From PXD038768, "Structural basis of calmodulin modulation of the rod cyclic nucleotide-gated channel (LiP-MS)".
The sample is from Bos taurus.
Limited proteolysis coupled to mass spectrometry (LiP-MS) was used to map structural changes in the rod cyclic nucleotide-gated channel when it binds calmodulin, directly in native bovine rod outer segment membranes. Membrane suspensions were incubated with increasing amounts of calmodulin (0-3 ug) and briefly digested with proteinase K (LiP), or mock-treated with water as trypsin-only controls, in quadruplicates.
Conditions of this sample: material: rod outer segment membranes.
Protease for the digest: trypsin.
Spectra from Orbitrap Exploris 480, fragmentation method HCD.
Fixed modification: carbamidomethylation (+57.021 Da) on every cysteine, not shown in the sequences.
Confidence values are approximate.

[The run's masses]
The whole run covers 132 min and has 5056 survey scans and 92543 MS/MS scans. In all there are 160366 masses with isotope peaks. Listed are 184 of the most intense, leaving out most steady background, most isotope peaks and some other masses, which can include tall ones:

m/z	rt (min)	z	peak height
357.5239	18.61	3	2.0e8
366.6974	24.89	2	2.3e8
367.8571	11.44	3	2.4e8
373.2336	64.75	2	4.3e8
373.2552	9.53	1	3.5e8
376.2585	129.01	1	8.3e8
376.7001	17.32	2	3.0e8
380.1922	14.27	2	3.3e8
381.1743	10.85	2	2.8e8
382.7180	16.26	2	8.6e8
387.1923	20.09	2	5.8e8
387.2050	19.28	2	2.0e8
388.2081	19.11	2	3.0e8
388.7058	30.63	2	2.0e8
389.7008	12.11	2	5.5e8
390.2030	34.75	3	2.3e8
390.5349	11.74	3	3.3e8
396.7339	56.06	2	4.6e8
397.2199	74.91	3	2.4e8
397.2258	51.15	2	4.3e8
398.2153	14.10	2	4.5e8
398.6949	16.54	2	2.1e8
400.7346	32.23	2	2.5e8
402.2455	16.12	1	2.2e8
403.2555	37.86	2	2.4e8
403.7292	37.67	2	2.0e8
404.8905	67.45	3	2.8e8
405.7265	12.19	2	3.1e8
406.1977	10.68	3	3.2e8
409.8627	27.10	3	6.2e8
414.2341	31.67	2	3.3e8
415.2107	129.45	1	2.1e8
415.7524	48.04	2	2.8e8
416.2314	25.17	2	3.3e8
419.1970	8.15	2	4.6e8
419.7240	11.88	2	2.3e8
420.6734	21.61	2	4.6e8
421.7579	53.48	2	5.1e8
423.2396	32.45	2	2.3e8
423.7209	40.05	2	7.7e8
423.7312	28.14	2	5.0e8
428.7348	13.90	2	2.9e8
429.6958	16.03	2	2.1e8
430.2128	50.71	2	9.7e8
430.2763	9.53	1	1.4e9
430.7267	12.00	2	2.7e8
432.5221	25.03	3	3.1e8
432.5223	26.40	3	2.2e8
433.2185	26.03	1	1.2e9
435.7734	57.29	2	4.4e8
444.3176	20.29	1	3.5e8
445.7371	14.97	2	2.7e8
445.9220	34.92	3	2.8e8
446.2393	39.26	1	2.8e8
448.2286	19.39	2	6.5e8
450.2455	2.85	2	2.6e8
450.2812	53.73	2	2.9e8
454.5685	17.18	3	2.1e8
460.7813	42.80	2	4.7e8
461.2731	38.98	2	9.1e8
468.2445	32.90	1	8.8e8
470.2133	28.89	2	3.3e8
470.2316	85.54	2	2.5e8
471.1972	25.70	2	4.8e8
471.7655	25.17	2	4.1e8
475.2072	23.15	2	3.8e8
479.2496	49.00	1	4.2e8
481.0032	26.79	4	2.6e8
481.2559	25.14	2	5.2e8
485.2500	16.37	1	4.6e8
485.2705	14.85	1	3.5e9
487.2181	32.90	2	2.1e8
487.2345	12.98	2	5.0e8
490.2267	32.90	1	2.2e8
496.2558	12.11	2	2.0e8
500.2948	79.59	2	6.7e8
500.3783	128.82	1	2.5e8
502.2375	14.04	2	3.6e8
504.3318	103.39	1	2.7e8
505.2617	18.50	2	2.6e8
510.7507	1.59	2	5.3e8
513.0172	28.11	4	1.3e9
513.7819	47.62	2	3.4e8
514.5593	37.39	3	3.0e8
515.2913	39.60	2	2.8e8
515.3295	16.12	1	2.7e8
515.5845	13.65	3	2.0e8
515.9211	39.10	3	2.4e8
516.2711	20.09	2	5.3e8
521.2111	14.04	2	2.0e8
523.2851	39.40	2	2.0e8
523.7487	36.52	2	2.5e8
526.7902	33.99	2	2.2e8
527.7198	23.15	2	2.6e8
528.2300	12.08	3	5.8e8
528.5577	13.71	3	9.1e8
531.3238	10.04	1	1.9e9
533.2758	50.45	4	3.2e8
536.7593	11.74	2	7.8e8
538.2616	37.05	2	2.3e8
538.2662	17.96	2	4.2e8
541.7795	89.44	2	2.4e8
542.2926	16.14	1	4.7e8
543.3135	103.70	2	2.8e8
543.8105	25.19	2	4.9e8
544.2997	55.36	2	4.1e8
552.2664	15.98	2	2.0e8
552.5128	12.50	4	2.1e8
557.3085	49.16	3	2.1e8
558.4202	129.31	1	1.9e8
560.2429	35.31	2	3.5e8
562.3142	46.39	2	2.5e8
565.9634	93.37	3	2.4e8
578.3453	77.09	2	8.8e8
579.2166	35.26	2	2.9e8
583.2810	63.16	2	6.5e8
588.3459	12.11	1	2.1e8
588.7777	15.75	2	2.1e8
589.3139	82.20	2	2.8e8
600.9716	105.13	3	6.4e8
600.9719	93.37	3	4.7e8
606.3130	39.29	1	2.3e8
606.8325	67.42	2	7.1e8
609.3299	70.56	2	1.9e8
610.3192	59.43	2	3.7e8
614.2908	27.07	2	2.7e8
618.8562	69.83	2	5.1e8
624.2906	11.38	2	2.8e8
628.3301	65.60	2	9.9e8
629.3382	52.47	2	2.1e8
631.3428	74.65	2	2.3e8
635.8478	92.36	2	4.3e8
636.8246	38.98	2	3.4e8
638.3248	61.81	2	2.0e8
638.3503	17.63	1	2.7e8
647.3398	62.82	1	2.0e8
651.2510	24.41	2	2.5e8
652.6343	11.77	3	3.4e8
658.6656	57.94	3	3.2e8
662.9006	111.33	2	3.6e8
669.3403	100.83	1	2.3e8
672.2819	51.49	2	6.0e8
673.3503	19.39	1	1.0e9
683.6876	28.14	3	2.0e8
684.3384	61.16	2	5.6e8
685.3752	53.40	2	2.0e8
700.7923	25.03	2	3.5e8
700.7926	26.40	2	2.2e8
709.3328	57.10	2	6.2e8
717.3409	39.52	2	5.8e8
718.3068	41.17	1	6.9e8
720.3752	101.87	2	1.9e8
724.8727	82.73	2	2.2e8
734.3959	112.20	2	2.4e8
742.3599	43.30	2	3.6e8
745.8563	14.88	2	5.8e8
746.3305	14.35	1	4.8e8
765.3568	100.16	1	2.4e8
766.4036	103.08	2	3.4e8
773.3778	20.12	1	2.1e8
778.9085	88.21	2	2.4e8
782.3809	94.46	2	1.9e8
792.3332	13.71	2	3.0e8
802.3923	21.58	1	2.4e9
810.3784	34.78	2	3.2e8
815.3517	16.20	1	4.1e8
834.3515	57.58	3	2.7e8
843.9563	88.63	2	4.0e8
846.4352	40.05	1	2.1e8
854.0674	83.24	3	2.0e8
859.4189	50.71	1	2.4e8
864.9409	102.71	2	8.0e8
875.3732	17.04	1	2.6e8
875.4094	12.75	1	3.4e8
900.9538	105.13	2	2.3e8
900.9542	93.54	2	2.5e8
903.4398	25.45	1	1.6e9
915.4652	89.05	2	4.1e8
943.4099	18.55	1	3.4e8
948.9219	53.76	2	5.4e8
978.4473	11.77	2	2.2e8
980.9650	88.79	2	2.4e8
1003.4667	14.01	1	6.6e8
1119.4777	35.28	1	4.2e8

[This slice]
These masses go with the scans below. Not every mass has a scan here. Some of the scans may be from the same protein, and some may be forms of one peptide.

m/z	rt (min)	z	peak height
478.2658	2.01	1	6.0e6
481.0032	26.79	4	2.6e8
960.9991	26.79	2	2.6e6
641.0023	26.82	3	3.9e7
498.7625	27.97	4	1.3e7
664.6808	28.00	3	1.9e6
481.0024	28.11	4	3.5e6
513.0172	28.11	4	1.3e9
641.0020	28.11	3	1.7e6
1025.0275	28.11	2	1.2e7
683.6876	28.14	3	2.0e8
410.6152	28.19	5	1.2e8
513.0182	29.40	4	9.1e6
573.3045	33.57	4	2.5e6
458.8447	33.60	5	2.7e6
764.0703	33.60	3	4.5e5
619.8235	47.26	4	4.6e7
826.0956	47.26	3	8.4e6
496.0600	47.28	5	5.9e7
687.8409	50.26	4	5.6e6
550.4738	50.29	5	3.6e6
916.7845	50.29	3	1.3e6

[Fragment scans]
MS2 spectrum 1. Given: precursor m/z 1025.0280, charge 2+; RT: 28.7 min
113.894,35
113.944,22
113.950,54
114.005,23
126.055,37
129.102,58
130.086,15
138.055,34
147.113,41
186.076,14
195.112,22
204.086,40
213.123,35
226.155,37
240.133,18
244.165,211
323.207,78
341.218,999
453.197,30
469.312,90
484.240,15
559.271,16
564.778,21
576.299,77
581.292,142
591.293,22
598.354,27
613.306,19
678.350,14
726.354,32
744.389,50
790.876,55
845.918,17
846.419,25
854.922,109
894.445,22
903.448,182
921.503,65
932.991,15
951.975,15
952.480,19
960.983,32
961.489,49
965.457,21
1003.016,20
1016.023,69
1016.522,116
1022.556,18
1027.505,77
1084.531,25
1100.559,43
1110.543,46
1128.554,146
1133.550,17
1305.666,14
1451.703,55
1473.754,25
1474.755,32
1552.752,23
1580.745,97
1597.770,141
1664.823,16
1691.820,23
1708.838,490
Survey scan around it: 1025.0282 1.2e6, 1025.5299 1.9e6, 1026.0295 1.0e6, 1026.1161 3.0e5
Top candidate: GAGPHRPAPGETPPEEKPPK
Posterior probability: 99%
Alternative assignments: -
From: Rod outer segment membrane protein 1 (ROM1, P52205)
Fragment annotation:
129.102 → y1-H2O
130.086 → y1-NH3
147.113 → y1
195.112 → internal PP
226.155 → y2-H2O
244.165 → y2
323.207 → y3-H2O
341.218 → y3
453.197 → internal PPEE
469.312 → y4
484.240 → internal PEEK
559.271 → b6-NH3
564.778 → b12²⁺
576.299 → b6
581.292 → internal PPEEK
598.354 → y5
613.306 → b13²⁺
726.354 → b15²⁺
744.389 → b8
790.876 → b16²⁺
845.918 → b17-H2O²⁺
846.419 → b17-H2O²⁺+i
854.922 → b17²⁺
894.445 → b18-H2O²⁺
903.448 → b18²⁺
921.503 → y8
951.975 → b19²⁺
952.480 → y18-NH3²⁺
1016.023 → p-H2O²⁺
1016.522 → p-NH3²⁺
1022.556 → y9
1027.505 → b11
1100.559 → a12
1110.543 → b12-H2O
1128.554 → b12
1305.666 → y12
1451.703 → b15
1473.754 → y14
1474.755 → y14+i
1552.752 → a16
1580.745 → b16
1691.820 → b17-NH3
1708.838 → b17

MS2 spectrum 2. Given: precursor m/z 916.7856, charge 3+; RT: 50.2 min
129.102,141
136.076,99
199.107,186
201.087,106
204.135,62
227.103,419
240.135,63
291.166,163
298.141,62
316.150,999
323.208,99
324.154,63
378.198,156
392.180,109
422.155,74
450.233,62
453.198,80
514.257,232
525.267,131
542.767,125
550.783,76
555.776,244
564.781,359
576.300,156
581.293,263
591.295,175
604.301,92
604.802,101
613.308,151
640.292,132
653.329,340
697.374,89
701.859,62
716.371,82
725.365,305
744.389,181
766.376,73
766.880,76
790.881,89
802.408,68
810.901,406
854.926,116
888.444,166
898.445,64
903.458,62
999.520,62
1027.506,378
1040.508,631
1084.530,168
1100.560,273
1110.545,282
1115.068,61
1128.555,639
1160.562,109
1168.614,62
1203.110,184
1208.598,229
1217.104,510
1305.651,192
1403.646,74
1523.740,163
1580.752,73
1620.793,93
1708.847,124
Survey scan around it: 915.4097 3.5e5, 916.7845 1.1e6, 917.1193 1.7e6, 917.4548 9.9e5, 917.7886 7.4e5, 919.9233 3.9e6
Relative to scan 1, this peptide measures about 699.29 Da heavier. Recurring here: scan 1's b12, b12²⁺, b13²⁺, b16, b16²⁺, b17, b17²⁺ and b18²⁺. Moved by the same mass: scan 1's y3 to 1040.508 (y9 here), y4 to 1168.614 (y10 here), y8 to 1620.793 (y14 here).
Top candidate: GAGPHRPAPGETPPEEKPPKECLPEA
Posterior probability: 90%
Alternative assignments: -
From: Rod outer segment membrane protein 1 (ROM1, P52205)
Fragment annotation:
199.107 → internal TP
201.087 → y2-H2O
227.103 → internal PE
298.141 → y3-H2O
316.150 → y3
323.208 → internal KPP
324.154 → internal PPE
453.198 → internal PPEE
514.257 → b11²⁺
555.776 → b12-H2O²⁺
564.781 → b12²⁺
576.300 → b6
581.293 → internal PPEEK
604.301 → b13-H2O²⁺
604.802 → b13-H2O²⁺+i
613.308 → b13²⁺
725.365 → internal PPKECL
744.389 → b8
790.881 → b16²⁺
810.901 → y14²⁺
854.926 → b17²⁺
903.458 → b18²⁺
1027.506 → b11
1040.508 → y9
1100.560 → a12
1110.545 → b12-H2O
1128.555 → b12
1160.562 → b22²⁺
1168.614 → y10
1217.104 → b23²⁺
1523.740 → y13
1580.752 → b16
1620.793 → y14
1708.847 → b17

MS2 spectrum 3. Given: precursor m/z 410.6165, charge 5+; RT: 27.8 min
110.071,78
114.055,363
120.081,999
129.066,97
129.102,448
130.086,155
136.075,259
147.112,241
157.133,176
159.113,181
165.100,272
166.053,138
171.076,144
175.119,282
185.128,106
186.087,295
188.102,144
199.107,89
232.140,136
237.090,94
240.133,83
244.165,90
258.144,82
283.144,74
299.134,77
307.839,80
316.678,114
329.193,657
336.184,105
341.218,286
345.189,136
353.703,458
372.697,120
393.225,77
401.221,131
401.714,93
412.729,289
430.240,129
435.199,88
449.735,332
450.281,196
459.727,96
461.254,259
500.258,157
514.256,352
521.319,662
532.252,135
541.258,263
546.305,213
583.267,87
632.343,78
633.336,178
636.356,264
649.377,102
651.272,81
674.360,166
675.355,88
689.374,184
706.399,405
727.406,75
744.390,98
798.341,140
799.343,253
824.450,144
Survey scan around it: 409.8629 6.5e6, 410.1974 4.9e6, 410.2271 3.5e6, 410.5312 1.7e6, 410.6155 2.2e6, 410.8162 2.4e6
Same neutral mass as scan 1, at another charge. Recurring here: scan 1's b8, y1, y2 and y3.
Top candidate: GAGPHRPAPGETPPEEKPPK
Posterior probability: 99%
Alternative assignments: -
From: Rod outer segment membrane protein 1 (ROM1, P52205)
Fragment annotation:
110.071 → immonium H
129.066 → b2
129.102 → y1-H2O
130.086 → y1-NH3
147.112 → y1
186.087 → b3
244.165 → y2
307.839 → y8³⁺
341.218 → y3
372.697 → b8²⁺
412.729 → y7²⁺
449.735 → b10²⁺
461.254 → y8²⁺
514.256 → b11²⁺
744.390 → b8
824.450 → y7

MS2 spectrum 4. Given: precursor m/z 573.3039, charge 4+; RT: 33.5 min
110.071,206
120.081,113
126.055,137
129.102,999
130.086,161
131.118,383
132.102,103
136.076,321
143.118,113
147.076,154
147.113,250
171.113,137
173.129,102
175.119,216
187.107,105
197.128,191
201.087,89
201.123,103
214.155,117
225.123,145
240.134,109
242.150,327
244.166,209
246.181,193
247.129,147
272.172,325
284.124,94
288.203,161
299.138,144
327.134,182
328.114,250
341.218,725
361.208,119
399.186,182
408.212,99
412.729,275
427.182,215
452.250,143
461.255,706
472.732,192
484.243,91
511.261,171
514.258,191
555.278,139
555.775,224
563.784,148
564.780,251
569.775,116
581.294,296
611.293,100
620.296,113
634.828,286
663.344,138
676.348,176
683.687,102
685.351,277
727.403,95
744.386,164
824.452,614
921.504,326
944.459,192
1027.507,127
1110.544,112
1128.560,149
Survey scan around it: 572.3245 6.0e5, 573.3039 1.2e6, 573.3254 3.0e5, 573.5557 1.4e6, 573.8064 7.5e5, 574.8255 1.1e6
Compared with scan 3, the neutral mass is about 241.14 Da heavier. The peaks in common include scan 3's y1, y2, y3, y7, y7²⁺ and y8²⁺. Shifted by that mass, divided by the ion's charge: that scan's b11²⁺ to 634.828 (b13²⁺ here).
Top candidate: LQGAGPHRPAPGETPPEEKPPK
Posterior probability: 90%
Alternative assignments: -
From: Rod outer segment membrane protein 1 (ROM1, P52205)
Fragment annotation:
110.071 → immonium H
129.102 → y1-H2O
130.086 → y1-NH3
147.113 → y1
171.113 → y3²⁺
214.155 → a2
225.123 → b2-NH3
242.150 → b2
244.166 → y2
284.124 → internal PGE
341.218 → y3
412.729 → y7²⁺
452.250 → y8-H2O²⁺
461.255 → y8²⁺
484.243 → internal PEEK
581.294 → internal PPEEK
634.828 → b13²⁺
676.348 → b14-H2O²⁺
683.687 → y20³⁺
685.351 → b14²⁺
727.403 → y6
824.452 → y7
921.504 → y8

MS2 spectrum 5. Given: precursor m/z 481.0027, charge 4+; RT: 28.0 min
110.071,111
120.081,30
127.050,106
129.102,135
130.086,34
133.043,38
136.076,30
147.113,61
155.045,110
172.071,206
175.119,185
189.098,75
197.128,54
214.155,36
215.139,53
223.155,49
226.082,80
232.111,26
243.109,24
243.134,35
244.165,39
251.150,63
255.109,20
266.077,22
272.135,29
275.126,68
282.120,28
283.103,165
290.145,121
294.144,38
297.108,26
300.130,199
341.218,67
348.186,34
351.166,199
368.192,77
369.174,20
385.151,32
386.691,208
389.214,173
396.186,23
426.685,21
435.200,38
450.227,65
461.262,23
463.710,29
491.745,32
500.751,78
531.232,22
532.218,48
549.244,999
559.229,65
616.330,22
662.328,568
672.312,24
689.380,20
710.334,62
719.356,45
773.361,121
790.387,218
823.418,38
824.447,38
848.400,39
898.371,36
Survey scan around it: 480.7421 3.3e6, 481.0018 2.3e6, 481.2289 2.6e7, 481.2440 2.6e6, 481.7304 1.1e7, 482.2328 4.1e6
Compared with scan 1, the neutral mass is about 128.06 Da lighter. The two peak together, so the shorter may have broken off the longer in the ion source. The peaks in common include that scan's y1, y2 and y3. Shifted by that mass, divided by the ion's charge: that scan's b8 to 616.330 (b6 here), b12²⁺ to 500.751 (b10²⁺ here), b15²⁺ to 662.328 (b13²⁺ here).
Top candidate: GPHRPAPGETPPEEKPPK
Posterior probability: 99%
Alternative assignments: -
From: Rod outer segment membrane protein 1 (ROM1, P52205)
Fragment annotation:
110.071 → immonium H
129.102 → y1-H2O
130.086 → y1-NH3
147.113 → y1
244.165 → y2
341.218 → y3
348.186 → b7-H2O²⁺
450.227 → b9²⁺
491.745 → b10-H2O²⁺
500.751 → b10²⁺
616.330 → b6
662.328 → b13²⁺
824.447 → y7

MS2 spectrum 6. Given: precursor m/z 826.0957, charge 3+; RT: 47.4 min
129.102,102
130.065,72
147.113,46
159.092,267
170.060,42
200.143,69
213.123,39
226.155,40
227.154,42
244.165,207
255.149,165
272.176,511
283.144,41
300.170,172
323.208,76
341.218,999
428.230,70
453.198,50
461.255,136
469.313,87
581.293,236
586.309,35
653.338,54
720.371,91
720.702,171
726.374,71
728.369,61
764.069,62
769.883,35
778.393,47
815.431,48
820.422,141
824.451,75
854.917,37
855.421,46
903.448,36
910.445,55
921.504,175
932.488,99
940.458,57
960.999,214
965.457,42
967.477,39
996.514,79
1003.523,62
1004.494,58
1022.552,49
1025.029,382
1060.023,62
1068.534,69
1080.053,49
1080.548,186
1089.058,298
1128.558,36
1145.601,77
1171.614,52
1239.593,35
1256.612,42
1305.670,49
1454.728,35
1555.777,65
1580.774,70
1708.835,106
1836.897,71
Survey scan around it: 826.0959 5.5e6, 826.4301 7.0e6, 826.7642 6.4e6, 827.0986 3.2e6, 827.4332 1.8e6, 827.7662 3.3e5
Compared with scan 4, this peptide measures about 186.08 Da heavier. Recurring here: scan 4's y1, y2, y3, y7, y8 and y8²⁺. Shifted by that mass, divided by the ion's charge: scan 4's b2 to 428.230 (b3 here), b14²⁺ to 778.393 (b15²⁺ here).
Top candidate: WLQGAGPHRPAPGETPPEEKPPK
Posterior probability: 99%
Alternative assignments: -
From: Rod outer segment membrane protein 1 (ROM1, P52205)
Fragment annotation:
129.102 → y1-H2O
147.113 → y1
159.092 → immonium W
226.155 → y2-H2O
244.165 → y2
272.176 → a2
300.170 → b2
323.208 → y3-H2O
341.218 → y3
428.230 → b3
453.198 → internal PPEE
461.255 → y8²⁺
469.313 → y4
581.293 → internal PPEEK
586.309 → b11²⁺
653.338 → y12²⁺
726.374 → y21³⁺
764.069 → y22³⁺
769.883 → b15-NH3²⁺
778.393 → b15²⁺
815.431 → y15²⁺
820.422 → p-NH3³⁺
824.451 → y7
921.504 → y8
932.488 → y17²⁺
960.999 → y18²⁺
996.514 → y19²⁺
1003.523 → b9
1004.494 → b19²⁺
1022.552 → y9
1025.029 → y20²⁺
1060.023 → b20-NH3²⁺
1068.534 → b20²⁺
1080.053 → y21-H2O²⁺
1080.548 → y21-NH3²⁺
1089.058 → y21²⁺
1145.601 → y22²⁺
1171.614 → b11
1305.670 → y12
1454.728 → b14
1555.777 → b15

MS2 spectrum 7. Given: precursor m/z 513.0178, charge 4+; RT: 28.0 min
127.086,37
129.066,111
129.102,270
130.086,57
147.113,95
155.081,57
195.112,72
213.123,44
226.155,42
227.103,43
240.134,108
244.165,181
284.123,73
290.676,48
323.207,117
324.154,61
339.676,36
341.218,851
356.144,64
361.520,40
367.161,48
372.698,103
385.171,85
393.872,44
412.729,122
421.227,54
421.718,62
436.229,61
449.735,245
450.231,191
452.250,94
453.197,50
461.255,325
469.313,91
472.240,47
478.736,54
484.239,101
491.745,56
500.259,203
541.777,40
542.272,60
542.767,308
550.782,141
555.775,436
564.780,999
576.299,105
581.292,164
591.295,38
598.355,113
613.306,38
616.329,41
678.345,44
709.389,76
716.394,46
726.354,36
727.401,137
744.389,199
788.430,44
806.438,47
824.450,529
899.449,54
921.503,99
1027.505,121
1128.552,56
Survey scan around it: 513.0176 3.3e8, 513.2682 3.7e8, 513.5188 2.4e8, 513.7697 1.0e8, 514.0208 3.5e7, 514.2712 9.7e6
The same neutral mass as scan 1, in a different charge state. The peaks in common include scan 1's b13²⁺, b15²⁺, y1, y2, y3, y4, y5 and y8.
Top candidate: GAGPHRPAPGETPPEEKPPK
Posterior probability: 99%
Alternative assignments: -
From: Rod outer segment membrane protein 1 (ROM1, P52205)
Fragment annotation:
127.086 → internal GP-CO
129.066 → b2
129.102 → y1-H2O
130.086 → y1-NH3
147.113 → y1
155.081 → internal GP
195.112 → internal PP
226.155 → y2-H2O
227.103 → internal PE
244.165 → y2
284.123 → internal PGE
290.676 → y5-H2O²⁺
323.207 → y3-H2O
324.154 → internal PPE
341.218 → y3
356.144 → internal PEE
372.698 → b8²⁺
385.171 → internal PGET
412.729 → y7²⁺
421.227 → b9²⁺
449.735 → b10²⁺
452.250 → y8-H2O²⁺
453.197 → internal PPEE
461.255 → y8²⁺
469.313 → y4
484.239 → internal PEEK
555.775 → b12-H2O²⁺
564.780 → b12²⁺
576.299 → b6
581.292 → internal PPEEK
598.355 → y5
613.306 → b13²⁺
678.345 → internal PPEEKP
709.389 → y6-H2O
716.394 → a8
726.354 → b15²⁺
727.401 → y6
744.389 → b8
806.438 → y7-H2O
824.450 → y7
921.503 → y8
1027.505 → b11
1128.552 → b12

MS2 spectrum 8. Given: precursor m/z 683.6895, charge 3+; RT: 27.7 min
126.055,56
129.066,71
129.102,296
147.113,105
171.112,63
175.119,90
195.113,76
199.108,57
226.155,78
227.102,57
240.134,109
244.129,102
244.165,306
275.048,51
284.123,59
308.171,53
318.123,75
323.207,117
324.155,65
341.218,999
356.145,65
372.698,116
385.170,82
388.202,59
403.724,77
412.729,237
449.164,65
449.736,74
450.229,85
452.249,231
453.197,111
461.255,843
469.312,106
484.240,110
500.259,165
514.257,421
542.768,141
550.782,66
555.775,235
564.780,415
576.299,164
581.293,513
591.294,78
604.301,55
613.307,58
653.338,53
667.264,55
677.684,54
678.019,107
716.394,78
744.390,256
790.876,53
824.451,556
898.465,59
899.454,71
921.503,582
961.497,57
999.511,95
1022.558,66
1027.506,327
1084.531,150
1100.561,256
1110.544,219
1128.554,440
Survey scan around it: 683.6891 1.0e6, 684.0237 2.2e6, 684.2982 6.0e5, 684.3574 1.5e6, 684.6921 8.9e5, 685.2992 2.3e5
The same neutral mass as scan 3, in a different charge state and at about the same time. Shared peaks include that scan's b10²⁺, b11²⁺, y1, y2, y3, y7, y7²⁺ and y8²⁺.
Top candidate: GAGPHRPAPGETPPEEKPPK
Posterior probability: 99%
Alternative assignments: -
From: Rod outer segment membrane protein 1 (ROM1, P52205)
Fragment annotation:
129.066 → b2
129.102 → y1-H2O
147.113 → y1
171.112 → y3²⁺
195.113 → internal PP
199.108 → internal TP
226.155 → y2-H2O
227.102 → internal PE
244.165 → y2
284.123 → internal PGE
323.207 → y3-H2O
324.155 → internal PPE
341.218 → y3
356.145 → internal PEE
372.698 → b8²⁺
385.170 → internal PGET
403.724 → y7-H2O²⁺
412.729 → y7²⁺
449.736 → b10²⁺
452.249 → y8-H2O²⁺
453.197 → internal PPEE
461.255 → y8²⁺
469.312 → y4
484.240 → internal PEEK
514.257 → b11²⁺
555.775 → b12-H2O²⁺
564.780 → b12²⁺
576.299 → b6
581.293 → internal PPEEK
604.301 → b13-H2O²⁺
613.307 → b13²⁺
653.338 → y12²⁺
677.684 → p-H2O³⁺
678.019 → p-NH3³⁺
716.394 → a8
744.390 → b8
790.876 → b16²⁺
824.451 → y7
898.465 → b10
921.503 → y8
999.511 → a11
1022.558 → y9
1027.506 → b11
1100.561 → a12
1110.544 → b12-H2O
1128.554 → b12

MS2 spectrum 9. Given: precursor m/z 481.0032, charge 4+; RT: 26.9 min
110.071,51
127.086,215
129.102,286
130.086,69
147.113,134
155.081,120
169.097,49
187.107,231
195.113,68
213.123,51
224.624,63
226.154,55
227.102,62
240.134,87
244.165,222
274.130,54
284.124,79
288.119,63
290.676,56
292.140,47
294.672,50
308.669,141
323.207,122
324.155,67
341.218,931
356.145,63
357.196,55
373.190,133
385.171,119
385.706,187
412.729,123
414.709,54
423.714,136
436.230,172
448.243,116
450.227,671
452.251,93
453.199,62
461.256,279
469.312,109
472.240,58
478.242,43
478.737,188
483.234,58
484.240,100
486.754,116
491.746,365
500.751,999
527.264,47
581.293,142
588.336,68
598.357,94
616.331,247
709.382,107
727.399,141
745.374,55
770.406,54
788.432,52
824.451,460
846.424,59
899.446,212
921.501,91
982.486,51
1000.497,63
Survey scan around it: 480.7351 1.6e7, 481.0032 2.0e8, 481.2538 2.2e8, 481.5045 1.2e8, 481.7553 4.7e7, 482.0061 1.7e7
Same precursor as scan 5. The peaks in common include scan 5's b6, b9²⁺, b10²⁺, y1, y2, y3 and y7.
Top candidate: GPHRPAPGETPPEEKPPK
Posterior probability: 99%
Alternative assignments: -
From: Rod outer segment membrane protein 1 (ROM1, P52205)
Fragment annotation:
110.071 → immonium H
127.086 → a2
129.102 → y1-H2O
130.086 → y1-NH3
147.113 → y1
155.081 → b2
169.097 → internal PA
195.113 → internal PP
224.624 → b4²⁺
226.154 → y2-H2O
227.102 → internal PE
244.165 → y2
274.130 → b3-H2O
284.124 → internal PGE
288.119 → internal GET
290.676 → y5-H2O²⁺
292.140 → b3
308.669 → b6²⁺
323.207 → y3-H2O
324.155 → internal PPE
341.218 → y3
356.145 → internal PEE
357.196 → b7²⁺
385.171 → internal PGET
385.706 → b8²⁺
412.729 → y7²⁺
448.243 → b4
450.227 → b9²⁺
452.251 → y8-H2O²⁺
453.199 → internal PPEE
461.256 → y8²⁺
469.312 → y4
484.240 → internal PEEK
491.746 → b10-H2O²⁺
500.751 → b10²⁺
581.293 → internal PPEEK
588.336 → a6
598.357 → y5
616.331 → b6
709.382 → y6-H2O
727.399 → y6
770.406 → b8
824.451 → y7
899.446 → b9
921.501 → y8
982.486 → b10-H2O
1000.497 → b10

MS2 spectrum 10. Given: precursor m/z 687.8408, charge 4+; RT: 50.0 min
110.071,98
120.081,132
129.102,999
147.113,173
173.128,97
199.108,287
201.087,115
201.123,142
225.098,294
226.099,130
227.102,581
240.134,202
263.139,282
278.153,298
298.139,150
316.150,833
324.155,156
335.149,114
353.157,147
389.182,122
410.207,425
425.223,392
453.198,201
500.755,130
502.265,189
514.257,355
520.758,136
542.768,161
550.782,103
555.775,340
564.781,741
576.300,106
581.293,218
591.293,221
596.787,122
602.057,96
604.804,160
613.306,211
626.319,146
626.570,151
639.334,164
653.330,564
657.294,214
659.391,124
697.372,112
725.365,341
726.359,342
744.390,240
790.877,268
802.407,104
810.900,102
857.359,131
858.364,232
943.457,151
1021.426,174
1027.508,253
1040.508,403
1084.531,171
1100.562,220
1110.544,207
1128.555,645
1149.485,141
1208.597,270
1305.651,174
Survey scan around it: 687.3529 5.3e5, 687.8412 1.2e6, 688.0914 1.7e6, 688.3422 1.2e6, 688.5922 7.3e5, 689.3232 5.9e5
Same neutral mass as scan 2, in a different charge state and at about the same time. Recurring here: that scan's b11²⁺, b12, b12²⁺, b13²⁺, b16²⁺, y3, y9 and y14²⁺.
Top candidate: GAGPHRPAPGETPPEEKPPKECLPEA
Posterior probability: 90%
Alternative assignments: -
From: Rod outer segment membrane protein 1 (ROM1, P52205)
Fragment annotation:
110.071 → immonium H
199.108 → internal TP
201.087 → y2-H2O
227.102 → internal PE
298.139 → y3-H2O
316.150 → y3
324.155 → internal PPE
453.198 → internal PPEE
514.257 → b11²⁺
520.758 → y9²⁺
555.775 → b12-H2O²⁺
564.781 → b12²⁺
576.300 → b6
581.293 → internal PPEEK
613.306 → b13²⁺
725.365 → internal PPKECL
726.359 → b15²⁺
744.390 → b8
790.877 → b16²⁺
810.900 → y14²⁺
943.457 → y8
1027.508 → b11
1040.508 → y9
1100.562 → a12
1110.544 → b12-H2O
1128.555 → b12

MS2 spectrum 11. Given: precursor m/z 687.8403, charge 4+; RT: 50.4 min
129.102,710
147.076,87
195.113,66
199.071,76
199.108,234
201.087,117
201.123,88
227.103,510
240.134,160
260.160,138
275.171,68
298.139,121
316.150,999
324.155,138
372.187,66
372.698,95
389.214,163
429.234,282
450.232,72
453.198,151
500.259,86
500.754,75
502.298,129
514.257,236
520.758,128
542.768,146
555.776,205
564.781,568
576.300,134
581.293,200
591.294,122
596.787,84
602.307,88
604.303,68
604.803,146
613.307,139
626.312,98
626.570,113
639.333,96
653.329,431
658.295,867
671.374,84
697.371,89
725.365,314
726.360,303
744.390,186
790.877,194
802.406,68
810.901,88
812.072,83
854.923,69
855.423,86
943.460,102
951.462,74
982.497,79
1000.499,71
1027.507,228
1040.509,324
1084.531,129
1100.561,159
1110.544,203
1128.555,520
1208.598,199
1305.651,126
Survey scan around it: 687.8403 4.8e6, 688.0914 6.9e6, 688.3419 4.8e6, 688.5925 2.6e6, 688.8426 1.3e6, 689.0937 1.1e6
The same precursor as scan 10 and at about the same time. Recurring here: scan 10's b13²⁺, b15²⁺, b16²⁺, y3, y8, y9, y9²⁺ and y14²⁺.
Top candidate: GAGPHRPAPGETPPEEKPPKECLPEA
Posterior probability: 90%
Alternative assignments: -
From: Rod outer segment membrane protein 1 (ROM1, P52205)
Fragment annotation:
195.113 → internal PP
199.108 → internal TP
201.087 → y2-H2O
227.103 → internal PE
298.139 → y3-H2O
316.150 → y3
324.155 → internal PPE
372.698 → b8²⁺
429.234 → y4
453.198 → internal PPEE
514.257 → b11²⁺
520.758 → y9²⁺
555.776 → b12-H2O²⁺
564.781 → b12²⁺
576.300 → b6
581.293 → internal PPEEK
604.303 → b13-H2O²⁺
613.307 → b13²⁺
725.365 → internal PPKECL
726.360 → b15²⁺
744.390 → b8
790.877 → b16²⁺
810.901 → y14²⁺
854.923 → b17²⁺
855.423 → b17²⁺+i
943.460 → y8
1027.507 → b11
1040.509 → y9
1100.561 → a12
1110.544 → b12-H2O
1128.555 → b12

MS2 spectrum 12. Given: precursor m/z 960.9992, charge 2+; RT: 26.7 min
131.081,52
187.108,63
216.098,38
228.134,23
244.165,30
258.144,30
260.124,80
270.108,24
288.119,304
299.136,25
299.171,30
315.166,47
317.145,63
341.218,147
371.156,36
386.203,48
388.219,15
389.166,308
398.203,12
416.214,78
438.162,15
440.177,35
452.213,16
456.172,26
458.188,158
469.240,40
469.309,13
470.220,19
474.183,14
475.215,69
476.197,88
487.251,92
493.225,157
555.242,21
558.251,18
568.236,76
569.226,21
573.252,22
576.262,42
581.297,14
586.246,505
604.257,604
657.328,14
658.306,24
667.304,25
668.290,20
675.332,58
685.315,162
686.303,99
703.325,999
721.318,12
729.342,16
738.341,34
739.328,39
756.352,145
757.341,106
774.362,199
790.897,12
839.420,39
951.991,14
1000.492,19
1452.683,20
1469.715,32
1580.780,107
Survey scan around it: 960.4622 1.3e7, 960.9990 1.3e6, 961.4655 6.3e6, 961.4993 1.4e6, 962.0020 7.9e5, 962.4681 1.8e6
Top candidate: GPHRPAPGETPPEEKPPK
Posterior probability: 40%
Alternative assignments: none of these [60%]
From: Rod outer segment membrane protein 1 (ROM1, P52205), if the peptide is right
Fragment annotation:
244.165 → y2
341.218 → y3
469.309 → y4
790.897 → b15²⁺
839.420 → b16²⁺
951.991 → p-H2O²⁺
1000.492 → b10
1452.683 → b14
1580.780 → b15

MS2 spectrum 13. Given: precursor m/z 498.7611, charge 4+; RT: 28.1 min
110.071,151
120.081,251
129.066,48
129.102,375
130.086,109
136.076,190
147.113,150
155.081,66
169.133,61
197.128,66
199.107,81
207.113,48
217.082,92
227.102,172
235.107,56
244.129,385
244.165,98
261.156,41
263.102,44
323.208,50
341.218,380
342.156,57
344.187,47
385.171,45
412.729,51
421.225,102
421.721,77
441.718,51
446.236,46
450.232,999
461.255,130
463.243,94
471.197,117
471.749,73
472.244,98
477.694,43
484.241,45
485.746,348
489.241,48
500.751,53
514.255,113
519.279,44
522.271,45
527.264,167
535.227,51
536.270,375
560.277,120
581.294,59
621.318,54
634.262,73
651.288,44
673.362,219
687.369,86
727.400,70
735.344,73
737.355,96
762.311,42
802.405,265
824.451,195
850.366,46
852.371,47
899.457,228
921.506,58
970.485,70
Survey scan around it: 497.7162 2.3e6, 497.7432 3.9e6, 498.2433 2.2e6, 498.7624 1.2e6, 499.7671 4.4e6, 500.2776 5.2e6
Relative to scan 1, this peptide measures about 57.03 Da lighter. Recurring here: scan 1's y1, y2, y3 and y8. Shifted by that mass, divided by the ion's charge: scan 1's b6 to 519.279 (b5 here), b8 to 687.369 (b7 here), b11 to 970.485 (b10 here), b12²⁺ to 536.270 (b11²⁺ here).
Top candidate: AGPHRPAPGETPPEEKPPK
Posterior probability: 99%
Alternative assignments: -
From: Rod outer segment membrane protein 1 (ROM1, P52205)
Fragment annotation:
110.071 → immonium H
129.066 → b2
129.102 → y1-H2O
130.086 → y1-NH3
147.113 → y1
244.165 → y2
323.208 → y3-H2O
341.218 → y3
344.187 → b7²⁺
385.171 → internal PGET
412.729 → y7²⁺
421.225 → b9²⁺
461.255 → y8²⁺
484.241 → internal PEEK
485.746 → b10²⁺
519.279 → b5
527.264 → b11-H2O²⁺
536.270 → b11²⁺
581.294 → internal PPEEK
687.369 → b7
727.400 → y6
824.451 → y7
921.506 → y8
970.485 → b10

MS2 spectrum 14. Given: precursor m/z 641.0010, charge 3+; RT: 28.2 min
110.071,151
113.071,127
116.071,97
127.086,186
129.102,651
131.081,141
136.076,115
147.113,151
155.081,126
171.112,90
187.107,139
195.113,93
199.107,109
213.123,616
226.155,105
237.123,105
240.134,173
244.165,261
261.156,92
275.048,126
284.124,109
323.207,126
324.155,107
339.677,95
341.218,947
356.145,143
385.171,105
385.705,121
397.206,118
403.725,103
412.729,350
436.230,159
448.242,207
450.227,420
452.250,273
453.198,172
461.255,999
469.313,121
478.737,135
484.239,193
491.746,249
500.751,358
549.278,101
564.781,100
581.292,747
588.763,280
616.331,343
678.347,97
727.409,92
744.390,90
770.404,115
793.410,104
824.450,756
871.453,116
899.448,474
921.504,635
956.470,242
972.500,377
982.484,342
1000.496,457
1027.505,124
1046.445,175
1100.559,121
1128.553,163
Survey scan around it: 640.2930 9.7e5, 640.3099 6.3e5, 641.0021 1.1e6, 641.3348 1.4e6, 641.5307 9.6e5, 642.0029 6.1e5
Same neutral mass as scan 5, in a different charge state and at about the same time. The peaks in common include that scan's b6, b9²⁺, b10²⁺, y1, y2, y3 and y7.
Top candidate: GPHRPAPGETPPEEKPPK
Posterior probability: 99%
Alternative assignments: -
From: Rod outer segment membrane protein 1 (ROM1, P52205)
Fragment annotation:
110.071 → immonium H
127.086 → a2
129.102 → y1-H2O
147.113 → y1
155.081 → b2
171.112 → y3²⁺
195.113 → internal PP
199.107 → internal TP
226.155 → y2-H2O
244.165 → y2
284.124 → internal PGE
323.207 → y3-H2O
324.155 → internal PPE
341.218 → y3
356.145 → internal PEE
385.171 → internal PGET
385.705 → b8²⁺
403.725 → y7-H2O²⁺
412.729 → y7²⁺
448.242 → b4
450.227 → b9²⁺
452.250 → y8-H2O²⁺
453.198 → internal PPEE
461.255 → y8²⁺
469.313 → y4
484.239 → internal PEEK
491.746 → b10-H2O²⁺
500.751 → b10²⁺
549.278 → b11²⁺
581.292 → internal PPEEK
616.331 → b6
678.347 → internal PPEEKP
770.404 → b8
824.450 → y7
871.453 → a9
899.448 → b9
921.504 → y8
972.500 → a10
982.484 → b10-H2O
1000.496 → b10

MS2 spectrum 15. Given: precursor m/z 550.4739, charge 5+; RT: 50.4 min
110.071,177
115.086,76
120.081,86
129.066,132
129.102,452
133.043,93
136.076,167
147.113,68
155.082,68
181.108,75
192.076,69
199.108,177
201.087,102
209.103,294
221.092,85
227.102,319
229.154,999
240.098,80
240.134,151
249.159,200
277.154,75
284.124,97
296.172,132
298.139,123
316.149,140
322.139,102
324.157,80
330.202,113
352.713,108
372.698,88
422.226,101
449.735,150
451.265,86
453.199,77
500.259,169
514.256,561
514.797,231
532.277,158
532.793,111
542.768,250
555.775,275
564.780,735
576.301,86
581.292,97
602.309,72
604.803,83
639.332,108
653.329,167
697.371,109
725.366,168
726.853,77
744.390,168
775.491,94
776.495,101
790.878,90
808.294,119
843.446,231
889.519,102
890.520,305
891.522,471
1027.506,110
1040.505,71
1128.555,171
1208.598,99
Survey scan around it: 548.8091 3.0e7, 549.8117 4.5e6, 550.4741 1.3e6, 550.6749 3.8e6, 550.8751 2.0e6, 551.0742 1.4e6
Same neutral mass as scan 10, at another charge and at about the same time. Recurring here: that scan's b8, b11, b11²⁺, b12, b12²⁺, b16²⁺, y3 and y9.
Top candidate: GAGPHRPAPGETPPEEKPPKECLPEA
Posterior probability: 90%
Alternative assignments: -
From: Rod outer segment membrane protein 1 (ROM1, P52205)
Fragment annotation:
110.071 → immonium H
129.066 → b2
133.043 → immonium C(cam)
201.087 → y2-H2O
284.124 → internal PGE
298.139 → y3-H2O
316.149 → y3
324.157 → internal PPE
372.698 → b8²⁺
449.735 → b10²⁺
453.199 → internal PPEE
514.256 → b11²⁺
555.775 → b12-H2O²⁺
564.780 → b12²⁺
576.301 → b6
581.292 → internal PPEEK
725.366 → internal PPKECL
744.390 → b8
790.878 → b16²⁺
1027.506 → b11
1040.505 → y9
1128.555 → b12

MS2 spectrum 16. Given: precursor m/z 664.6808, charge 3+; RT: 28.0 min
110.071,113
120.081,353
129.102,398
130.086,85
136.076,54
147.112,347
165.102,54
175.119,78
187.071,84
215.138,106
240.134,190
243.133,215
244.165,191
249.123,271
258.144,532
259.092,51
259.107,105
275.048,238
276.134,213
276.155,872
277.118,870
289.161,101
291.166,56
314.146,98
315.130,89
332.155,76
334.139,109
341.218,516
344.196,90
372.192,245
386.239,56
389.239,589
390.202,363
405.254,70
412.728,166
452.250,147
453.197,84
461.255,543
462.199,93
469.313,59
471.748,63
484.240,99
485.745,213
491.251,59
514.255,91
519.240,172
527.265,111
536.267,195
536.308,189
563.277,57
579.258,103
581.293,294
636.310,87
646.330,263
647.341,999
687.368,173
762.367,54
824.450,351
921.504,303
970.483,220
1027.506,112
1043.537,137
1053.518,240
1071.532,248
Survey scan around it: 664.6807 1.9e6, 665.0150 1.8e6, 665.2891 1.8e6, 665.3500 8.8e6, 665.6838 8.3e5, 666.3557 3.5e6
The same neutral mass as scan 13, in a different charge state and at about the same time. The peaks in common include that scan's b11²⁺, y1, y2, y3, y7, y7²⁺, y8 and y8²⁺.
Top candidate: AGPHRPAPGETPPEEKPPK
Posterior probability: 90%
Alternative assignments: -
From: Rod outer segment membrane protein 1 (ROM1, P52205)
Fragment annotation:
110.071 → immonium H
129.102 → y1-H2O
130.086 → y1-NH3
147.112 → y1
244.165 → y2
291.166 → y5-NH3²⁺
341.218 → y3
412.728 → y7²⁺
452.250 → y8-H2O²⁺
453.197 → internal PPEE
461.255 → y8²⁺
469.313 → y4
484.240 → internal PEEK
485.745 → b10²⁺
527.265 → b11-H2O²⁺
536.267 → b11²⁺
581.293 → internal PPEEK
687.368 → b7
762.367 → b15²⁺
824.450 → y7
921.504 → y8
970.483 → b10
1043.537 → a11
1053.518 → b11-H2O
1071.532 → b11

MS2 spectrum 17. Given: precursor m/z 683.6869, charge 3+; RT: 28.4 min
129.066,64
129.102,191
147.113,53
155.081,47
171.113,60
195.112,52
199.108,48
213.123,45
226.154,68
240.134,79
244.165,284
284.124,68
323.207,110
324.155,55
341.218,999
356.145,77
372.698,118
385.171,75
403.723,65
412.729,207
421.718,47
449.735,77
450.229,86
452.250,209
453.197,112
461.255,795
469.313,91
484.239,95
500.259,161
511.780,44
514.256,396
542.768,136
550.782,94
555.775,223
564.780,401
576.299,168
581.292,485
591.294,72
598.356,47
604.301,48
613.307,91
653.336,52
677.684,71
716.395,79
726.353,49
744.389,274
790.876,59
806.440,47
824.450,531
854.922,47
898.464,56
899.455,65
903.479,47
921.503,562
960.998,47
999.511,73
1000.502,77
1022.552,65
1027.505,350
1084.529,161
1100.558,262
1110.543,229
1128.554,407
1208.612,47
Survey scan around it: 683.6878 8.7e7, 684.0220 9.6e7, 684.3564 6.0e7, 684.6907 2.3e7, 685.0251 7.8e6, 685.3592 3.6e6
Same neutral mass as scan 1, in a different charge state and at about the same time. Recurring here: scan 1's b17²⁺, y1, y2, y3, y4, y5, y8 and y9.
Top candidate: GAGPHRPAPGETPPEEKPPK
Posterior probability: 99%
Alternative assignments: -
From: Rod outer segment membrane protein 1 (ROM1, P52205)
Fragment annotation:
129.066 → b2
129.102 → y1-H2O
147.113 → y1
155.081 → internal GP
171.113 → y3²⁺
195.112 → internal PP
199.108 → internal TP
226.154 → y2-H2O
244.165 → y2
284.124 → internal PGE
323.207 → y3-H2O
324.155 → internal PPE
341.218 → y3
356.145 → internal PEE
372.698 → b8²⁺
385.171 → internal PGET
403.723 → y7-H2O²⁺
412.729 → y7²⁺
449.735 → b10²⁺
452.250 → y8-H2O²⁺
453.197 → internal PPEE
461.255 → y8²⁺
469.313 → y4
484.239 → internal PEEK
511.780 → y9²⁺
514.256 → b11²⁺
555.775 → b12-H2O²⁺
564.780 → b12²⁺
576.299 → b6
581.292 → internal PPEEK
598.356 → y5
604.301 → b13-H2O²⁺
613.307 → b13²⁺
653.336 → y12²⁺
677.684 → p-H2O³⁺
716.395 → a8
726.353 → b15²⁺
744.389 → b8
790.876 → b16²⁺
806.440 → y7-H2O
824.450 → y7
854.922 → b17²⁺
898.464 → b10
921.503 → y8
960.998 → y18²⁺
999.511 → a11
1022.552 → y9
1027.505 → b11
1100.558 → a12
1110.543 → b12-H2O
1128.554 → b12
1208.612 → y11

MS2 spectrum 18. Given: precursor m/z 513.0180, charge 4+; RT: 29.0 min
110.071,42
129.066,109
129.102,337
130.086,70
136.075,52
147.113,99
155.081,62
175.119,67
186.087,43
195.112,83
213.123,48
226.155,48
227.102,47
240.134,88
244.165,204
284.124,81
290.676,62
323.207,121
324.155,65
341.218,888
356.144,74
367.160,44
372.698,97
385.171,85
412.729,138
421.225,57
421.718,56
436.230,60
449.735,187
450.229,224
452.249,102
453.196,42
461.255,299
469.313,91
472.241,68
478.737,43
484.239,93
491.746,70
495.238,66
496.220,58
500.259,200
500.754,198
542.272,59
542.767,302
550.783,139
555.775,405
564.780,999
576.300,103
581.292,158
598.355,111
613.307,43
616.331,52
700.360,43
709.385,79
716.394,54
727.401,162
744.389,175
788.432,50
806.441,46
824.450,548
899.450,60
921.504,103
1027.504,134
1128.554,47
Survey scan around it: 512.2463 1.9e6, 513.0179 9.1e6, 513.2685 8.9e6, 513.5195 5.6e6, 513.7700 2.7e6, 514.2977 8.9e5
The same precursor as scan 7. Shared peaks include that scan's y3, y4, y5, y6, y7, y7²⁺, y8 and y8²⁺.
Top candidate: GAGPHRPAPGETPPEEKPPK
Posterior probability: 99%
Alternative assignments: -
From: Rod outer segment membrane protein 1 (ROM1, P52205)
Fragment annotation:
110.071 → immonium H
129.066 → b2
129.102 → y1-H2O
130.086 → y1-NH3
147.113 → y1
155.081 → internal GP
186.087 → b3
195.112 → internal PP
226.155 → y2-H2O
227.102 → internal PE
244.165 → y2
284.124 → internal PGE
290.676 → y5-H2O²⁺
323.207 → y3-H2O
324.155 → internal PPE
341.218 → y3
356.144 → internal PEE
372.698 → b8²⁺
385.171 → internal PGET
412.729 → y7²⁺
421.225 → b9²⁺
449.735 → b10²⁺
452.249 → y8-H2O²⁺
453.196 → internal PPEE
461.255 → y8²⁺
469.313 → y4
484.239 → internal PEEK
555.775 → b12-H2O²⁺
564.780 → b12²⁺
576.300 → b6
581.292 → internal PPEEK
598.355 → y5
613.307 → b13²⁺
709.385 → y6-H2O
716.394 → a8
727.401 → y6
744.389 → b8
806.441 → y7-H2O
824.450 → y7
921.504 → y8
1027.504 → b11
1128.554 → b12

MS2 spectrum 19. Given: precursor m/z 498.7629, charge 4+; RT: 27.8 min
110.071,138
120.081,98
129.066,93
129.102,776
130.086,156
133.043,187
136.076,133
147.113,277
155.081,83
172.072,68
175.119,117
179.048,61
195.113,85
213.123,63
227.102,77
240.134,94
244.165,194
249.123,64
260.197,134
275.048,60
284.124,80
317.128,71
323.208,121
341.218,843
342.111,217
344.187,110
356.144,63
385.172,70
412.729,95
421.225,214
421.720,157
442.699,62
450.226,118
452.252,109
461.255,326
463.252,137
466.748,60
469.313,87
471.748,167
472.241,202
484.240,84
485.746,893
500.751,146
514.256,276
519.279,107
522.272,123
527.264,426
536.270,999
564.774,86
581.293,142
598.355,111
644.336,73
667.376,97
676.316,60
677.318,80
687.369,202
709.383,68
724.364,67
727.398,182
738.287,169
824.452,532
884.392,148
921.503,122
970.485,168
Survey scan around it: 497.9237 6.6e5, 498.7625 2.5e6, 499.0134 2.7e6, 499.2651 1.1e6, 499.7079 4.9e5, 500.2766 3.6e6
Same neutral mass as scan 16, in a different charge state and at about the same time. The peaks in common include scan 16's y1, y2, y3, y4, y7, y7²⁺, y8 and y8²⁺.
Top candidate: AGPHRPAPGETPPEEKPPK
Posterior probability: 99%
Alternative assignments: -
From: Rod outer segment membrane protein 1 (ROM1, P52205)
Fragment annotation:
110.071 → immonium H
129.066 → b2
129.102 → y1-H2O
130.086 → y1-NH3
147.113 → y1
155.081 → internal GP
195.113 → internal PP
227.102 → internal PE
244.165 → y2
284.124 → internal PGE
323.208 → y3-H2O
341.218 → y3
344.187 → b7²⁺
356.144 → internal PEE
385.172 → internal PGET
412.729 → y7²⁺
421.225 → b9²⁺
452.252 → y8-H2O²⁺
461.255 → y8²⁺
466.748 → y17⁴⁺
469.313 → y4
484.240 → internal PEEK
485.746 → b10²⁺
519.279 → b5
527.264 → b11-H2O²⁺
536.270 → b11²⁺
581.293 → internal PPEEK
598.355 → y5
644.336 → y12-H2O²⁺
687.369 → b7
709.383 → y6-H2O
727.398 → y6
824.452 → y7
921.503 → y8
970.485 → b10

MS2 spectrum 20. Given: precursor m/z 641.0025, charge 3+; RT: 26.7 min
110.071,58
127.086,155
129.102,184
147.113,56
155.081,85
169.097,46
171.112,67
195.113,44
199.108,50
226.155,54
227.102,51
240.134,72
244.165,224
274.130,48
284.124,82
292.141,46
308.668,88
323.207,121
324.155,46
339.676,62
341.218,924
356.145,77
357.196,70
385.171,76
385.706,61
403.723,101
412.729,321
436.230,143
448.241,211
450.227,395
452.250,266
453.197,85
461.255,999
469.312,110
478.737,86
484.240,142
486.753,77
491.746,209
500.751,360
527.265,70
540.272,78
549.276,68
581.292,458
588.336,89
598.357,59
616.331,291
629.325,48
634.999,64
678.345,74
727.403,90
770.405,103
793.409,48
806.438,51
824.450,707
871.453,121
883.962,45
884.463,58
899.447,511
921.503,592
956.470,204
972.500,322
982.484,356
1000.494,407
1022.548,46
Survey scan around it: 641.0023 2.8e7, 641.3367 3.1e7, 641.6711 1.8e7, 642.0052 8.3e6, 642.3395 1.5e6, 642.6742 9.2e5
The same neutral mass as scan 9, in a different charge state and at about the same time. The peaks in common include that scan's y3, y4, y5, y6, y7, y7²⁺, y8 and y8²⁺.
Top candidate: GPHRPAPGETPPEEKPPK
Posterior probability: 99%
Alternative assignments: -
From: Rod outer segment membrane protein 1 (ROM1, P52205)
Fragment annotation:
110.071 → immonium H
127.086 → a2
129.102 → y1-H2O
147.113 → y1
155.081 → b2
169.097 → internal PA
171.112 → y3²⁺
195.113 → internal PP
199.108 → internal TP
226.155 → y2-H2O
227.102 → internal PE
244.165 → y2
274.130 → b3-H2O
284.124 → internal PGE
292.141 → b3
308.668 → b6²⁺
323.207 → y3-H2O
324.155 → internal PPE
341.218 → y3
356.145 → internal PEE
357.196 → b7²⁺
385.171 → internal PGET
385.706 → b8²⁺
403.723 → y7-H2O²⁺
412.729 → y7²⁺
448.241 → b4
450.227 → b9²⁺
452.250 → y8-H2O²⁺
453.197 → internal PPEE
461.255 → y8²⁺
469.312 → y4
484.240 → internal PEEK
491.746 → b10-H2O²⁺
500.751 → b10²⁺
540.272 → b11-H2O²⁺
549.276 → b11²⁺
581.292 → internal PPEEK
588.336 → a6
598.357 → y5
616.331 → b6
634.999 → p-H2O³⁺
678.345 → internal PPEEKP
727.403 → y6
770.405 → b8
806.438 → y7-H2O
824.450 → y7
871.453 → a9
883.962 → y16²⁺
884.463 → y16²⁺+i
899.447 → b9
921.503 → y8
972.500 → a10
982.484 → b10-H2O
1000.494 → b10
1022.548 → y9

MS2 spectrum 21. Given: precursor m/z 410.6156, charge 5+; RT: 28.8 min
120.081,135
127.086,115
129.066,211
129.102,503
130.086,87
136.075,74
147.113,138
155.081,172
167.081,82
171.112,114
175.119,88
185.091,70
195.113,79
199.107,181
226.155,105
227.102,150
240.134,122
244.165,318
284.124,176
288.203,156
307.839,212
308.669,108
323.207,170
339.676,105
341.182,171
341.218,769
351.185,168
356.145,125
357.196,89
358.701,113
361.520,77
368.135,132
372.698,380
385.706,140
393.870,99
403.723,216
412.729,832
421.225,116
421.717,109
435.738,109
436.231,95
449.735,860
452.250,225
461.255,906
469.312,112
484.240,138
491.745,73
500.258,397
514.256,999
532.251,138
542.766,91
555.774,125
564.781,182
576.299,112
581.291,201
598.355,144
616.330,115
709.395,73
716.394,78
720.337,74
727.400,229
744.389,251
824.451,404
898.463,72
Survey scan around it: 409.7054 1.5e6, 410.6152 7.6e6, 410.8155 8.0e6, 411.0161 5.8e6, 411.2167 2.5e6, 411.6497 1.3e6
The same neutral mass as scan 1, in a different charge state and at about the same time. Recurring here: scan 1's b6, b8, b12²⁺, y1, y2, y3, y4 and y5.
Top candidate: GAGPHRPAPGETPPEEKPPK
Posterior probability: 99%
Alternative assignments: -
From: Rod outer segment membrane protein 1 (ROM1, P52205)
Fragment annotation:
127.086 → internal GP-CO
129.066 → b2
129.102 → y1-H2O
130.086 → y1-NH3
147.113 → y1
155.081 → internal GP
171.112 → y3²⁺
195.113 → internal PP
199.107 → internal TP
226.155 → y2-H2O
227.102 → internal PE
244.165 → y2
284.124 → internal PGE
307.839 → y8³⁺
323.207 → y3-H2O
341.218 → y3
356.145 → internal PEE
372.698 → b8²⁺
403.723 → y7-H2O²⁺
412.729 → y7²⁺
421.225 → b9²⁺
449.735 → b10²⁺
452.250 → y8-H2O²⁺
461.255 → y8²⁺
469.312 → y4
484.240 → internal PEEK
514.256 → b11²⁺
555.774 → b12-H2O²⁺
564.781 → b12²⁺
576.299 → b6
581.291 → internal PPEEK
598.355 → y5
716.394 → a8
727.400 → y6
744.389 → b8
824.451 → y7
898.463 → b10

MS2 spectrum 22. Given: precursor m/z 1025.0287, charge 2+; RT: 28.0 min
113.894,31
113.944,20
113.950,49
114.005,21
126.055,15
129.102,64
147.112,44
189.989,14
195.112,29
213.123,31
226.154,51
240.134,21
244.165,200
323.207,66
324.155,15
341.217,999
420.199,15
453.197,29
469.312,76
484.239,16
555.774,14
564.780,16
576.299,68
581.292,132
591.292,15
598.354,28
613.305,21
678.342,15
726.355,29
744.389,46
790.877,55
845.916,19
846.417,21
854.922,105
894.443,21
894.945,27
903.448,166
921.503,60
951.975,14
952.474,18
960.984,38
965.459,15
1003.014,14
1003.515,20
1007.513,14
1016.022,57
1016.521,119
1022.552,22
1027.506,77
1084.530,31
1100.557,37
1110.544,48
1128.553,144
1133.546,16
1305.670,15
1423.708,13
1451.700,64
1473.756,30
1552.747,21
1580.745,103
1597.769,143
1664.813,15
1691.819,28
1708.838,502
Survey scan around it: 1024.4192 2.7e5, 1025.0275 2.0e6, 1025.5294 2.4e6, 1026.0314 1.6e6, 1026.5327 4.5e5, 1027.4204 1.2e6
The same neutral mass as scan 18, at another charge. The peaks in common include that scan's b12²⁺, b13²⁺, y1, y2, y3, y4, y5 and y8.
Top candidate: GAGPHRPAPGETPPEEKPPK
Posterior probability: 99%
Alternative assignments: -
From: Rod outer segment membrane protein 1 (ROM1, P52205)
Fragment annotation:
129.102 → y1-H2O
147.112 → y1
195.112 → internal PP
226.154 → y2-H2O
244.165 → y2
323.207 → y3-H2O
324.155 → internal PPE
341.217 → y3
420.199 → b5
453.197 → internal PPEE
469.312 → y4
484.239 → internal PEEK
555.774 → b12-H2O²⁺
564.780 → b12²⁺
576.299 → b6
581.292 → internal PPEEK
598.354 → y5
613.305 → b13²⁺
678.342 → internal PPEEKP
726.355 → b15²⁺
744.389 → b8
790.877 → b16²⁺
845.916 → b17-H2O²⁺
846.417 → b17-NH3²⁺
854.922 → b17²⁺
894.443 → b18-H2O²⁺
894.945 → b18-H2O²⁺+i
903.448 → b18²⁺
921.503 → y8
951.975 → b19²⁺
952.474 → b19²⁺+i
1016.022 → p-H2O²⁺
1016.521 → p-NH3²⁺
1022.552 → y9
1027.506 → b11
1100.557 → a12
1110.544 → b12-H2O
1128.553 → b12
1305.670 → y12
1423.708 → a15
1451.700 → b15
1473.756 → y14
1552.747 → a16
1580.745 → b16
1691.819 → b17-NH3
1708.838 → b17

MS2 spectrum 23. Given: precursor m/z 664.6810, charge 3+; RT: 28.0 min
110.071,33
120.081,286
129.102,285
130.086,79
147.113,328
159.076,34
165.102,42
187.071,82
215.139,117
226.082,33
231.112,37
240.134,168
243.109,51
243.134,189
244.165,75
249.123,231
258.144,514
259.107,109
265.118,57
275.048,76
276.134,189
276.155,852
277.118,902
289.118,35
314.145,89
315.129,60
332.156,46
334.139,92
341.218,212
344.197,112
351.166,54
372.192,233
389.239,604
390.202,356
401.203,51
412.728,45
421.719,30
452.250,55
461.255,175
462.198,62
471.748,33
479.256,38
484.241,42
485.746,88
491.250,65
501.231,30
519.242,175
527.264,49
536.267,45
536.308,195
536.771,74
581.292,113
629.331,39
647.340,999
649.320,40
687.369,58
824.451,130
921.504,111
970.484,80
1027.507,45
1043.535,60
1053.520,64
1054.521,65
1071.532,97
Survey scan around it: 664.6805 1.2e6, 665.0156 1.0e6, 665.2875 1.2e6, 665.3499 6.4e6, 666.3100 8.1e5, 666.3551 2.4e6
The same precursor as scan 16 and at about the same time. Recurring here: scan 16's b11²⁺, y1, y2, y3, y7, y7²⁺, y8 and y8²⁺.
Top candidate: AGPHRPAPGETPPEEKPPK
Posterior probability: 90%
Alternative assignments: -
From: Rod outer segment membrane protein 1 (ROM1, P52205)
Fragment annotation:
110.071 → immonium H
129.102 → y1-H2O
130.086 → y1-NH3
147.113 → y1
244.165 → y2
341.218 → y3
412.728 → y7²⁺
452.250 → y8-H2O²⁺
461.255 → y8²⁺
485.746 → b10²⁺
527.264 → b11-H2O²⁺
536.267 → b11²⁺
687.369 → b7
824.451 → y7
921.504 → y8
970.484 → b10
1043.535 → a11
1053.520 → b11-H2O
1054.521 → b11-H2O+i
1071.532 → b11

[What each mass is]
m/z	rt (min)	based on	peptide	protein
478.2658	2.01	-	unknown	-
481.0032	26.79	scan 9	GPHRPAPGETPPEEKPPK	ROM1
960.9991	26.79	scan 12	GPHRPAPGETPPEEKPPK (only a guess)	ROM1, if the peptide is right
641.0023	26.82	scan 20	GPHRPAPGETPPEEKPPK	ROM1
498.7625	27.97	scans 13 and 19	AGPHRPAPGETPPEEKPPK	ROM1
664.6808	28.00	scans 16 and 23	AGPHRPAPGETPPEEKPPK	ROM1
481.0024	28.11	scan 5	GPHRPAPGETPPEEKPPK	ROM1
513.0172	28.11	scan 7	GAGPHRPAPGETPPEEKPPK	ROM1
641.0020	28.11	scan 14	GPHRPAPGETPPEEKPPK	ROM1
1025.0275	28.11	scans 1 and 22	GAGPHRPAPGETPPEEKPPK	ROM1
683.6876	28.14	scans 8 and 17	GAGPHRPAPGETPPEEKPPK	ROM1
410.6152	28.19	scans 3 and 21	GAGPHRPAPGETPPEEKPPK	ROM1
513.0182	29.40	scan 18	GAGPHRPAPGETPPEEKPPK	ROM1
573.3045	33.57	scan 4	LQGAGPHRPAPGETPPEEKPPK	ROM1
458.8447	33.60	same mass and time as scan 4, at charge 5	LQGAGPHRPAPGETPPEEKPPK	ROM1
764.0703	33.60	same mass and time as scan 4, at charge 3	LQGAGPHRPAPGETPPEEKPPK	ROM1
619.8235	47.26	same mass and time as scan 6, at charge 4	WLQGAGPHRPAPGETPPEEKPPK	ROM1
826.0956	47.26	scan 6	WLQGAGPHRPAPGETPPEEKPPK	ROM1
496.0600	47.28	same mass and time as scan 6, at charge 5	WLQGAGPHRPAPGETPPEEKPPK	ROM1
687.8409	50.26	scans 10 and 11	GAGPHRPAPGETPPEEKPPKECLPEA	ROM1
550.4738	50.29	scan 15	GAGPHRPAPGETPPEEKPPKECLPEA	ROM1
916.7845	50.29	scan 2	GAGPHRPAPGETPPEEKPPKECLPEA	ROM1

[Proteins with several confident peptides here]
- Scans 1, 2, 3, 4, 5, 6, 7, 8, 9, 10, 11, 13, 14, 15, 16, 17, 18, 19, 20, 21, 22 and 23: 6 peptides of Rod outer segment membrane protein 1 (ROM1, P52205). These scans cover residues 323-351 of its 351 residues. Scan 12 may belong here too.